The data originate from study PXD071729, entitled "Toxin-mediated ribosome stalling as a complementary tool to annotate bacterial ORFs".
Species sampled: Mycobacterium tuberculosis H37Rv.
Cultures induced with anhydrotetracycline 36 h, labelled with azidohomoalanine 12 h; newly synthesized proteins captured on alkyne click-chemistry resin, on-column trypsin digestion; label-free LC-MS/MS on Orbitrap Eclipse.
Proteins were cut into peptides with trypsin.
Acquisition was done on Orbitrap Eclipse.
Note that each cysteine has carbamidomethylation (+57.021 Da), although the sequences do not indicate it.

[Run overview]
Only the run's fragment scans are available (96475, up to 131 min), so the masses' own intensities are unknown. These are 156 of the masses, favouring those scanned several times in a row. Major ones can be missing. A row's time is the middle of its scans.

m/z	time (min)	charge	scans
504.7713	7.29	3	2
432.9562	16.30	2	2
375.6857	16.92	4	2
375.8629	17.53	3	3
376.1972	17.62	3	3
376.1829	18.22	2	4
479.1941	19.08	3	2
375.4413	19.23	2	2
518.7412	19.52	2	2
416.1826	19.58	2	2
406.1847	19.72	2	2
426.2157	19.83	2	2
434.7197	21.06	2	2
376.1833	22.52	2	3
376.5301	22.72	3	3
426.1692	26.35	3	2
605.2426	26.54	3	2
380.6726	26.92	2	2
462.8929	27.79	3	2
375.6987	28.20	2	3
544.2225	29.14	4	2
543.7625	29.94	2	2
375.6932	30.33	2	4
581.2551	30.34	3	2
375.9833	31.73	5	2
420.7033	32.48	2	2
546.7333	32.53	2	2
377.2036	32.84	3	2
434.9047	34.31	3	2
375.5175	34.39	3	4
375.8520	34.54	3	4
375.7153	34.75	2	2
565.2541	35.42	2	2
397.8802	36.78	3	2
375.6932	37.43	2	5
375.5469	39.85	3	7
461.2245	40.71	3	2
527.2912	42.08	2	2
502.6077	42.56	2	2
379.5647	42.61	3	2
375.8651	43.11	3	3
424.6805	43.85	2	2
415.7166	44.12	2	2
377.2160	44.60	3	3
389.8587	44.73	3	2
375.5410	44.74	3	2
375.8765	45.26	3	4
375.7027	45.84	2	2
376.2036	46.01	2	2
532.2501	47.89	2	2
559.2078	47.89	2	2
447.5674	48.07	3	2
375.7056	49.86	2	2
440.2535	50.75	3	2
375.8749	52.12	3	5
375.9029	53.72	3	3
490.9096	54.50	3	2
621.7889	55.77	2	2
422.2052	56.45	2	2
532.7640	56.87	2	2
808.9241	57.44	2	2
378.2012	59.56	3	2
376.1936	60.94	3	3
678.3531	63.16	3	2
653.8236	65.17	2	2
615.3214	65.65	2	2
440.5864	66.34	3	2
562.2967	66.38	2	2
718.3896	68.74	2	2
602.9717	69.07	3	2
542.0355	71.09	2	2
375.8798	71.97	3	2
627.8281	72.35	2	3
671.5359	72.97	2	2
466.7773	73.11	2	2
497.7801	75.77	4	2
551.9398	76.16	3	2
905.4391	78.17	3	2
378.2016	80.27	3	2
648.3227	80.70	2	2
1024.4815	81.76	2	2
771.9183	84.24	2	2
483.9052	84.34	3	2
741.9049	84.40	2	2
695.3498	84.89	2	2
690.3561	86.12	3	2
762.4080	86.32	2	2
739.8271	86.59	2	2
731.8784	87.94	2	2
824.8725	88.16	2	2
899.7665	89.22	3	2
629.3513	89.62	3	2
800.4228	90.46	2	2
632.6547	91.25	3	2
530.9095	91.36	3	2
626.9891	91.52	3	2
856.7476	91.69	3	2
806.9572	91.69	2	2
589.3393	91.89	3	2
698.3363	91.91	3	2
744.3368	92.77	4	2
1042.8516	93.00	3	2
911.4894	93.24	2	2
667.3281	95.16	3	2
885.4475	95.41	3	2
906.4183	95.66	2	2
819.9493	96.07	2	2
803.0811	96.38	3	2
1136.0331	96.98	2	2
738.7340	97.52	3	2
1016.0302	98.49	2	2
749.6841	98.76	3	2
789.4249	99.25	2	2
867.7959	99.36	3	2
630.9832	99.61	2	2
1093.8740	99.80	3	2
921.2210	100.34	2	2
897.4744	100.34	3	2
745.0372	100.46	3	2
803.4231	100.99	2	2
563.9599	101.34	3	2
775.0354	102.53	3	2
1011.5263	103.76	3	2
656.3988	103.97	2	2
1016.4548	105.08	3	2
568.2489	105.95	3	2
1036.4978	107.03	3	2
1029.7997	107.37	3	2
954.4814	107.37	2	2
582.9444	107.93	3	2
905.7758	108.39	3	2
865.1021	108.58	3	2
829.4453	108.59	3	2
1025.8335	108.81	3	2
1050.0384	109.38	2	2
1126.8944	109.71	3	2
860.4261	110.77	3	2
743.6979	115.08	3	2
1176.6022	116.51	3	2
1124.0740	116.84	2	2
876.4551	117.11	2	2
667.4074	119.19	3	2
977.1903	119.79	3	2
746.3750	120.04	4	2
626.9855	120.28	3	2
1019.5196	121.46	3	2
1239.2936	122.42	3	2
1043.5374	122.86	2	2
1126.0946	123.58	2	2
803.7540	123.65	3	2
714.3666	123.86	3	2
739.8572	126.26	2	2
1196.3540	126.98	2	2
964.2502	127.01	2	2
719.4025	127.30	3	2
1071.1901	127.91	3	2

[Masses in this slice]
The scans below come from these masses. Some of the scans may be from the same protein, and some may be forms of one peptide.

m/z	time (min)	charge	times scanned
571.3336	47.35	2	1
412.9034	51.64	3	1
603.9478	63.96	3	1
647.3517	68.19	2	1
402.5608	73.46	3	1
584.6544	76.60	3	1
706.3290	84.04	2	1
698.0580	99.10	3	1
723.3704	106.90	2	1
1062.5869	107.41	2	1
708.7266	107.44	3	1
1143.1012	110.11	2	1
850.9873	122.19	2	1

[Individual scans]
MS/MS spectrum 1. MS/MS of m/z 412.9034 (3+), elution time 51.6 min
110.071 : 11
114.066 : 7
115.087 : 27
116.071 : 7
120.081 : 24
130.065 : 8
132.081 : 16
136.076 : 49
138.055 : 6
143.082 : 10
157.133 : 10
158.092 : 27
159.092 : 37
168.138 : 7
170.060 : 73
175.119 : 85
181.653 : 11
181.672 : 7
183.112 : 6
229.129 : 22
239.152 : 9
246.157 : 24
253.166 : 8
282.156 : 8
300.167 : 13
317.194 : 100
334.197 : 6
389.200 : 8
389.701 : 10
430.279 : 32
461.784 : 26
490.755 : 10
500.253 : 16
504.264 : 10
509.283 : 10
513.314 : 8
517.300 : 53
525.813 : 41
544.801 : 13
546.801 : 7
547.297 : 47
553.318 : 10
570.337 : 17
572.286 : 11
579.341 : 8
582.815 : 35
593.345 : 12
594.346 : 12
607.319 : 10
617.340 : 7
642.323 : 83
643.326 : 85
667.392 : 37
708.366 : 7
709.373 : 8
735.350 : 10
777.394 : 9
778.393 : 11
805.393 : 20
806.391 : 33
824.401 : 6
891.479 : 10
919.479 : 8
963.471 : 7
Ions assigned: 158.092 -> y1-NH3 | 159.092 -> imm W | 175.119 -> y1 | 229.129 -> y2-NH3 | 246.157 -> y2 | 300.167 -> y3-NH3 | 317.194 -> y3 | 334.197 -> y7(2+) | 461.784 -> y9(2+) | 513.314 -> y5 | 517.300 -> y10-NH3(2+) | 525.813 -> y10(2+) | 570.337 -> y6 | 667.392 -> y7
Peptide: WQVRPGPVAAR
Estimated confidence: high
Next best: none close
Probable co-eluting peptide: AAIRDDYLAAR [z=3] - 143.082 -> b2 | 430.279 -> y4 | 593.345 -> y5 | 642.323 -> b6 | 708.366 -> y6

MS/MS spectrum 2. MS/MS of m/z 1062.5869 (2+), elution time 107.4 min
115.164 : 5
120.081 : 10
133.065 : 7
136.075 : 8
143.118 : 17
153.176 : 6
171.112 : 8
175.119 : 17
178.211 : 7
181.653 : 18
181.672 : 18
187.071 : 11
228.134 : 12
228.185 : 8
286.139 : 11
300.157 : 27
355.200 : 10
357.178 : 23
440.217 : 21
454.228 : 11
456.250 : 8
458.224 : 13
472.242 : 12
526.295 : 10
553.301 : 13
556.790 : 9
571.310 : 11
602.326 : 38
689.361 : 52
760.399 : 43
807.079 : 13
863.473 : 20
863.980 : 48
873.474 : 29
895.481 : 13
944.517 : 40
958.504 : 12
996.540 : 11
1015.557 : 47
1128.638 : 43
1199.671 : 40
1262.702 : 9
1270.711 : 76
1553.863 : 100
Ions assigned: 143.118 -> a2 | 171.112 -> b2 | 175.119 -> y1 | 187.071 -> GE internal | 228.134 -> b3 | 286.139 -> VGE internal | 300.157 -> GEL internal | 355.200 -> PSVA internal | 357.178 -> b4 | 553.301 -> b6-H2O | 571.310 -> b6 | 602.326 -> y6 | 689.361 -> y7 | 760.399 -> y8 | 873.474 -> y9 | 944.517 -> y10 | 996.540 -> b11 | 1015.557 -> y11 | 1128.638 -> y12 | 1199.671 -> y13 | 1270.711 -> y14 | 1553.863 -> y17
Peptide: AVGELTPSVAALAALASPGSVSR
Estimated confidence: fairly high
Next best: AVGETLPSVAALAALASPGSVSR - very low

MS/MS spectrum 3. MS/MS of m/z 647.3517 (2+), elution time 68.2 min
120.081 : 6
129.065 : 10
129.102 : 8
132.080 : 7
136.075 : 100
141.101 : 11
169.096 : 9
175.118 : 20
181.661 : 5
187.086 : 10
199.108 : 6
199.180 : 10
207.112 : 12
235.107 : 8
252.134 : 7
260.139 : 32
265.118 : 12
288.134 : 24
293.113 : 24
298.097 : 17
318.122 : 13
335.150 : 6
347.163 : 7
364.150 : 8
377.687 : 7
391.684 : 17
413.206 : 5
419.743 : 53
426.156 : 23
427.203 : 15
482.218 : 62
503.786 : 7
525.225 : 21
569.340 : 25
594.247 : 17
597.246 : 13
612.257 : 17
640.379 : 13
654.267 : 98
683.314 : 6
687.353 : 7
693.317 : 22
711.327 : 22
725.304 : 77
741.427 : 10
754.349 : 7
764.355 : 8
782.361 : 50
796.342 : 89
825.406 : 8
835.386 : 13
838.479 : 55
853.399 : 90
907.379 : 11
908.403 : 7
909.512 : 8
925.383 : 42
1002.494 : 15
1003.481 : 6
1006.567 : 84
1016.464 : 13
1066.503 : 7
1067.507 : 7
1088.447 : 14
Ions assigned: 175.118 -> y1 | 260.139 -> a2 | 288.134 -> b2 | 419.743 -> y8(2+) | 503.786 -> y10(2+) | 569.340 -> y5 | 640.379 -> y6 | 741.427 -> y7 | 838.479 -> y8 | 909.512 -> y9 | 1002.494 -> b10-H2O | 1006.567 -> y10
Peptide: TWPAPTAPTPVR
Estimated confidence: high
Next best: none close
Probable co-eluting peptide: CHQVSVAAYEAAGDFCR [z=3] - 298.097 -> b2 | 335.150 -> y2 | 426.156 -> b3 | 482.218 -> y3 | 525.225 -> b4 | 597.246 -> y4 | 612.257 -> b5 | 654.267 -> y5 | 711.327 -> b6 | 725.304 -> y6 | 782.361 -> b7 | 796.342 -> y7 | 853.399 -> b8 | 925.383 -> y8 | 1016.464 -> b9 | 1088.447 -> y9

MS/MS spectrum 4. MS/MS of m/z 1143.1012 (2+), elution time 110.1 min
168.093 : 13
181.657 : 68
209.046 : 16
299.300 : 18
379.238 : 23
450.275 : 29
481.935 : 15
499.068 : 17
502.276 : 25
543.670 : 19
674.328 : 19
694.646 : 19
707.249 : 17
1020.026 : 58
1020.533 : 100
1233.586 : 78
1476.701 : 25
Ions assigned: 502.276 -> y4 | 674.328 -> y6 | 1020.026 -> y20(2+) | 1020.533 -> y20(2+)+i | 1233.586 -> y11 | 1476.701 -> y14
Peptide: FVPPLAALGSVPVTFDGDQQAR
Estimated confidence: low
Next best: none close

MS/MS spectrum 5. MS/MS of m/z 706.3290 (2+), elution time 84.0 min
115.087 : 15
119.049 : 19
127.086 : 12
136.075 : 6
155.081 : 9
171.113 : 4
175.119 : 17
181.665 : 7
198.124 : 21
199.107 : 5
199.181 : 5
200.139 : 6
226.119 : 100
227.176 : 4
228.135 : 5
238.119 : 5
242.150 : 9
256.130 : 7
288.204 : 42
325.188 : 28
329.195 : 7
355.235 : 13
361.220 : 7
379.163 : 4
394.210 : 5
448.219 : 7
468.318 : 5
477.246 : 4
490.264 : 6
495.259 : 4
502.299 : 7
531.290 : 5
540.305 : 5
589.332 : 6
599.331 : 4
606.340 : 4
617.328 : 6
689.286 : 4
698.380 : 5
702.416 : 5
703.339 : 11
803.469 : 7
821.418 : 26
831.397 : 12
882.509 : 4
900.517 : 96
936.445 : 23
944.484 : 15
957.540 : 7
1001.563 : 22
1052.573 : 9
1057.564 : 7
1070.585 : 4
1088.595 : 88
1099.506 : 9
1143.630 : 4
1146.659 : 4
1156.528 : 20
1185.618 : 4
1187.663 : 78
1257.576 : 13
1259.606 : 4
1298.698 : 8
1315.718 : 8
Ions assigned: 127.086 -> a2 | 136.075 -> imm Y | 155.081 -> b2 | 175.119 -> y1 | 228.135 -> a3 | 238.119 -> b3-H2O | 256.130 -> b3 | 288.204 -> y2 | 502.299 -> y4 | 617.328 -> y5 | 821.418 -> y7 | 936.445 -> y8 | 1099.506 -> y9 | 1156.528 -> y10 | 1257.576 -> y11
Peptide: GPTGYDGFDVDLR
Estimated confidence: high
Next best: none close
Probable co-eluting peptide: LLQLLQGDTTPGR [z=2] - 227.176 -> b2 | 329.195 -> y3 | 355.235 -> b3 | 468.318 -> b4 | 531.290 -> y5 | 703.339 -> y7 | 831.397 -> y8 | 944.484 -> y9 | 1057.564 -> y10 | 1185.618 -> y11

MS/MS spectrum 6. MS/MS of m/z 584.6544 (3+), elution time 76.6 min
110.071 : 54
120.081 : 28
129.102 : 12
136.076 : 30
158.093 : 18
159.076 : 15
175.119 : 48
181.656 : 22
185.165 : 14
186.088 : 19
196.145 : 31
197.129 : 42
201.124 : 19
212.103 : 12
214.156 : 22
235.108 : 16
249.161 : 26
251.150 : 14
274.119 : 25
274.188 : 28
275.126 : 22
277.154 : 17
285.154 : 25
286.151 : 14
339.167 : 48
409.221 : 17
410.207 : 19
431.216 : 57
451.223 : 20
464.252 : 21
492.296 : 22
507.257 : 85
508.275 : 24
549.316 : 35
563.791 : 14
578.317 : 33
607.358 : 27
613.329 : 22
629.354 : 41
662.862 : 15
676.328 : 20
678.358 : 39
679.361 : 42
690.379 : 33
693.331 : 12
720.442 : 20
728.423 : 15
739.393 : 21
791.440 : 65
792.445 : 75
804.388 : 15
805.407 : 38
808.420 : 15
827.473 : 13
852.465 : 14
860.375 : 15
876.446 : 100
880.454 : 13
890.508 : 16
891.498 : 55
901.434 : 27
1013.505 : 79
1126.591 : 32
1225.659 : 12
Ions assigned: 110.071 -> imm H | 158.093 -> y1-NH3 | 175.119 -> y1 | 186.088 -> NA internal | 201.124 -> SL internal | 214.156 -> a2 | 251.150 -> IH internal | 274.188 -> y2 | 285.154 -> NAV internal | 339.167 -> b3-NH3 | 409.221 -> b4-H2O | 410.207 -> b4-NH3 | 507.257 -> y9(2+) | 563.791 -> y10(2+) | 578.317 -> precursor-H2O(3+) | 607.358 -> b6-H2O | 613.329 -> y11(2+) | 662.862 -> y12(2+) | 690.379 -> y6 | 720.442 -> b7-H2O | 739.393 -> b14(2+) | 805.407 -> y7 | 876.446 -> y8 | 1013.505 -> y9 | 1126.591 -> y10 | 1225.659 -> y11
Peptide: QLNAVVIHADSSLEVR at M+1
Estimated confidence: high
Next best: none close

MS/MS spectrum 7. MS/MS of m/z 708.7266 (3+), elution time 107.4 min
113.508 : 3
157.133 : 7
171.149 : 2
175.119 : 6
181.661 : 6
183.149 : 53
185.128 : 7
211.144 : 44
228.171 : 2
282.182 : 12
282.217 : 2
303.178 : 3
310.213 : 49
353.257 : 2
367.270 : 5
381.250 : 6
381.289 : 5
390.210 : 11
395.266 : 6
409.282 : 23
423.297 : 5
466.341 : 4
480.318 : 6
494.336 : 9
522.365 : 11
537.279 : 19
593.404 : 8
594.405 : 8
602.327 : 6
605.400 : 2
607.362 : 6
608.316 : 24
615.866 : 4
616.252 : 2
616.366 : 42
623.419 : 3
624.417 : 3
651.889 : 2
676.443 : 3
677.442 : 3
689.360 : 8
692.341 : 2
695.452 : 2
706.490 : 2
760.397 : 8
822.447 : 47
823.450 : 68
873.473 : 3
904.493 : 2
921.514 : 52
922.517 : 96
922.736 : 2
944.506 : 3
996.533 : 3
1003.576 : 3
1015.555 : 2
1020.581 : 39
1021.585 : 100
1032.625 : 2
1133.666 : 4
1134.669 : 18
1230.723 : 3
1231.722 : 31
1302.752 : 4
The same neutral mass as scan 2, at another charge and at about the same time. The peaks in common include that scan's b11, y1, y6, y7, y8, y9 and y11.
Ions assigned: 175.119 -> y1 | 602.327 -> y6 | 689.360 -> y7 | 760.397 -> y8 | 873.473 -> y9 | 996.533 -> b11 | 1015.555 -> y11
Peptide: AVGELTPSVAALAALASPGSVSR
Estimated confidence: fairly high
Next best: none close

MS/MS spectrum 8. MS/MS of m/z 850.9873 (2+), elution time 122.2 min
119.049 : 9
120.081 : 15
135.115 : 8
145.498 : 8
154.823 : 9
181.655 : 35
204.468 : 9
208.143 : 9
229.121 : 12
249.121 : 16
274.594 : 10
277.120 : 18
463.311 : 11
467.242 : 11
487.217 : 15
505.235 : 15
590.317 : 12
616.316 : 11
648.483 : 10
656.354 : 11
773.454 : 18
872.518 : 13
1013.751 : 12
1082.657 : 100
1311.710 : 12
Ions assigned: 120.081 -> imm F | 229.121 -> LD internal | 249.121 -> a2 | 277.120 -> b2 | 487.217 -> b4-H2O | 505.235 -> b4 | 773.454 -> y7 | 872.518 -> y8 | 1082.657 -> y10
Peptide: EFLDLPLVSVAEIVR at M+1
Estimated confidence: fairly high
Next best: none close

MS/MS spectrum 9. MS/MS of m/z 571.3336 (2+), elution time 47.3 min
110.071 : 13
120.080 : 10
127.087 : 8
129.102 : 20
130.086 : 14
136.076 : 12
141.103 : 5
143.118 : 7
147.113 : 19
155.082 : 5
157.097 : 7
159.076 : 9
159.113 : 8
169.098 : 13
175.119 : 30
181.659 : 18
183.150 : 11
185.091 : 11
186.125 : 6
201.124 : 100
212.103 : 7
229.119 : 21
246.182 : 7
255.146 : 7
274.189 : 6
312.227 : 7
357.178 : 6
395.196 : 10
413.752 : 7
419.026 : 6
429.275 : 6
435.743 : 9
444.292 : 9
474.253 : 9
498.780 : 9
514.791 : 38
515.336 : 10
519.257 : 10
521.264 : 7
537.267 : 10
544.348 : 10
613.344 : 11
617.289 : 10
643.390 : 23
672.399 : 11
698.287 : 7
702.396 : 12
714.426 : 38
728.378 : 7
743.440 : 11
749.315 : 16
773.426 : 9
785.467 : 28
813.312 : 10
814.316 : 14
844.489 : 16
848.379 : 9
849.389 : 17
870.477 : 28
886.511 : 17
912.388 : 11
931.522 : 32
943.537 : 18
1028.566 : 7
Ions assigned: 129.102 -> y1-H2O | 130.086 -> y1-NH3 | 147.113 -> y1 | 183.150 -> a2 | 246.182 -> y2 | 514.791 -> y11(2+) | 544.348 -> y6 | 672.399 -> y7 | 743.440 -> y8 | 844.489 -> y9 | 931.522 -> y10 | 1028.566 -> y11
Peptide: LPSTAQGAAVVK
Estimated confidence: high
Next best: none close

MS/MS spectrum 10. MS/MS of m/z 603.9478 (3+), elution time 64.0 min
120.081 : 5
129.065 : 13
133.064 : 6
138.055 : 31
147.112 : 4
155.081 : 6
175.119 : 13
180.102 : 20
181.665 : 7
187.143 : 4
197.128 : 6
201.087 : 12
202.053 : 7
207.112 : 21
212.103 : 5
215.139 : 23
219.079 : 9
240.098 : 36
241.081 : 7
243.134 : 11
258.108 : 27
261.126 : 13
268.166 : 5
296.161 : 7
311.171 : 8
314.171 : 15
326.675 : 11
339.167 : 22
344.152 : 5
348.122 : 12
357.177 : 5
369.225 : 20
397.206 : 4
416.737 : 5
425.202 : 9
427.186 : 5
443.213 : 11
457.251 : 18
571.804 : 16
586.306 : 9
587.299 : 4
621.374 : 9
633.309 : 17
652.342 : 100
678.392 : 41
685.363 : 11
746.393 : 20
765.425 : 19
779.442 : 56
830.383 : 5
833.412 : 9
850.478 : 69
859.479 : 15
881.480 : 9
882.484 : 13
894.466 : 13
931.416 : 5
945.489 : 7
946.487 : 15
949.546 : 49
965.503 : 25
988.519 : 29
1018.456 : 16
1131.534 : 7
Ions assigned: 120.081 -> imm F | 175.119 -> y1 | 207.112 -> a2 | 830.383 -> y7 | 931.416 -> y8 | 1018.456 -> y9 | 1131.534 -> y10
Peptide: SFDDLTISTSSNTEHR
Estimated confidence: fairly high
Next best: none close
Probable co-eluting peptide: ELAELPGEPPR [z=2] - 243.134 -> b2 | 314.171 -> b3 | 369.225 -> y3 | 443.213 -> b4 | 652.342 -> y6 | 765.425 -> y7 | 894.466 -> y8 | 965.503 -> y9

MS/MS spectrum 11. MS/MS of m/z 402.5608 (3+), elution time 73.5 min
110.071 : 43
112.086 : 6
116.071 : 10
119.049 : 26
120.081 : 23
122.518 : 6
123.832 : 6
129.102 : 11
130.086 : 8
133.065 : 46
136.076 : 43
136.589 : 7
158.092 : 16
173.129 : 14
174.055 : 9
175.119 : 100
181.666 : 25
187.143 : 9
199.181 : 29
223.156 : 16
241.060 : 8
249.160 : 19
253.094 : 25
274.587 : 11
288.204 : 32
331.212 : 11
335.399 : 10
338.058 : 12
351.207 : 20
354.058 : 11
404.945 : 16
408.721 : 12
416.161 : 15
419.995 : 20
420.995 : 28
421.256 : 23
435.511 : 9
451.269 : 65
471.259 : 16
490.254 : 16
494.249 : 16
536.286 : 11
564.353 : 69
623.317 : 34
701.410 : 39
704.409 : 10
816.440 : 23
Ions assigned: 110.071 -> imm H | 112.086 -> imm R-NH3 | 136.076 -> imm Y | 158.092 -> y1-NH3 | 175.119 -> y1 | 199.181 -> a2 | 253.094 -> DH internal | 288.204 -> y2 | 351.207 -> y5(2+) | 408.721 -> y6(2+) | 451.269 -> y3 | 490.254 -> y7(2+) | 564.353 -> y4 | 701.410 -> y5 | 816.440 -> y6
Peptide: ILYDHIYLR
Estimated confidence: high
Next best: none close
Probable co-eluting peptide: KVGDALSDFVR [z=3] - 421.256 -> y3 | 471.259 -> b5 | 536.286 -> y4 | 623.317 -> y5

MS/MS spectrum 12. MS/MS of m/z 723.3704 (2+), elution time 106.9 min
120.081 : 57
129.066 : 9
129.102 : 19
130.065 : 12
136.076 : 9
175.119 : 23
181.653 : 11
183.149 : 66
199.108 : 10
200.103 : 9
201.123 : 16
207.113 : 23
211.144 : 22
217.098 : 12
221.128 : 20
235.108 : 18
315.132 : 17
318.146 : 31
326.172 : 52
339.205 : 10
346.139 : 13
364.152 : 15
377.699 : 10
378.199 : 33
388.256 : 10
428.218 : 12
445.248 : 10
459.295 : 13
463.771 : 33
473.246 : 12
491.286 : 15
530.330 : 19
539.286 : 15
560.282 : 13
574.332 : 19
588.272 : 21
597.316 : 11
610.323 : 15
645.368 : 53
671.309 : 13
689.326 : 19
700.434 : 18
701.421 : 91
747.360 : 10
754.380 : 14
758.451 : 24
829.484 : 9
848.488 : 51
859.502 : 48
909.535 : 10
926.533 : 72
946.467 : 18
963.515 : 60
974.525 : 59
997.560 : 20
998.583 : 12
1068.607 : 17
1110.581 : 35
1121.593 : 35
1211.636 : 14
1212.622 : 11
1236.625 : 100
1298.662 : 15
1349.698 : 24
Ions assigned: 120.081 -> imm F | 129.102 -> y1-H2O | 207.113 -> a2 | 217.098 -> b2-H2O | 235.108 -> b2 | 318.146 -> b3-H2O | 346.139 -> TFD-H2O internal | 364.152 -> TFD internal | 378.199 -> y4 | 491.286 -> y5 | 597.316 -> y11-H2O(2+) | 701.421 -> y7 | 848.488 -> y8 | 963.515 -> y9 | 1110.581 -> y10 | 1211.636 -> y11 | 1298.662 -> y12
Peptide: FSTFDFPLLSSGK
Estimated confidence: high
Next best: none close

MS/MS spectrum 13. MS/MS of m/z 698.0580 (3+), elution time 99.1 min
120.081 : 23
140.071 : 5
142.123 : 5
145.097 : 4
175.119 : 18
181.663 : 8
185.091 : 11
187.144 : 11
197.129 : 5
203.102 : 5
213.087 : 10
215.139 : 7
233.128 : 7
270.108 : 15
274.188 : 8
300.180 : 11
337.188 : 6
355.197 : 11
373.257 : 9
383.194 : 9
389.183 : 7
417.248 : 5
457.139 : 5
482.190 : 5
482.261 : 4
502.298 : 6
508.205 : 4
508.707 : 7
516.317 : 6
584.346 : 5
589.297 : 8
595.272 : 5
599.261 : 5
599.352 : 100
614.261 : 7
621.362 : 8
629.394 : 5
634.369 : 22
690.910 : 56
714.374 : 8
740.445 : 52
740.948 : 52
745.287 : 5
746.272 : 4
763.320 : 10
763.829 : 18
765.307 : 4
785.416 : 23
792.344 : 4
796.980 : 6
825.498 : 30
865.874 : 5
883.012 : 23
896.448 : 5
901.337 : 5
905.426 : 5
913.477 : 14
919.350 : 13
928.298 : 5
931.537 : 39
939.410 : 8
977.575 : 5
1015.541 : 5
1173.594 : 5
Ions assigned: 175.119 -> y1 | 203.102 -> a2 | 213.087 -> b2-H2O | 270.108 -> PDG internal | 383.194 -> PDGL internal | 482.190 -> b5-H2O | 482.261 -> PDGLV internal | 595.272 -> b6-H2O | 621.362 -> y17(3+) | 634.369 -> y11(2+) | 690.910 -> y12(2+) | 740.445 -> y13(2+) | 740.948 -> y13(2+)+i | 796.980 -> y14(2+) | 825.498 -> y15(2+) | 883.012 -> y16(2+) | 931.537 -> y17(2+) | 977.575 -> y8-NH3
Peptide: ETPDGLVITATPLRPGIWR
Estimated confidence: fairly high
Next best: none close
Probable co-eluting peptide: TALFDTSASLAEQELVAQAK [z=3] - 417.248 -> y4 | 516.317 -> y5 | 629.394 -> y6 | 1015.541 -> y9

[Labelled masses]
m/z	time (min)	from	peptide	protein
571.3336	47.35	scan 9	LPSTAQGAAVVK	Rv3378c
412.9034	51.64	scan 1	WQVRPGPVAAR	aroA
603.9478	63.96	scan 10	SFDDLTISTSSNTEHR	Rv3378c
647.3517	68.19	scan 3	TWPAPTAPTPVR	aroA
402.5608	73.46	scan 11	ILYDHIYLR	Rv3378c
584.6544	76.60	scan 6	QLNAVVIHADSSLEVR at M+1	aroA
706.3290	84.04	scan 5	GPTGYDGFDVDLR	aroA
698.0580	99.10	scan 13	ETPDGLVITATPLRPGIWR	aroA
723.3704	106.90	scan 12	FSTFDFPLLSSGK	Rv3378c
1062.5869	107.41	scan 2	AVGELTPSVAALAALASPGSVSR	aroA
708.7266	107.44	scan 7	AVGELTPSVAALAALASPGSVSR	aroA
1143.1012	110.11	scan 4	FVPPLAALGSVPVTFDGDQQAR (uncertain)	aroA, if the peptide is right
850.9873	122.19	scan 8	EFLDLPLVSVAEIVR at M+1	Rv3378c

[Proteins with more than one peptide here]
- Scans 1, 2, 3, 5, 6, 7 and 13: 6 peptides of 3-phosphoshikimate 1-carboxyvinyltransferase (aroA, P9WPY5). These scans cover residues 3-14, 222-232, 279-330 and 361-379 of its 450 residues. Scan 4 may belong here too.
- Scans 8, 9, 10, 11 and 12: 5 peptides of Tuberculosinyl adenosine transferase (Rv3378c, P9WJ61). These scans cover residues 8-22, 128-155, 210-222 and 243-251 of its 296 residues.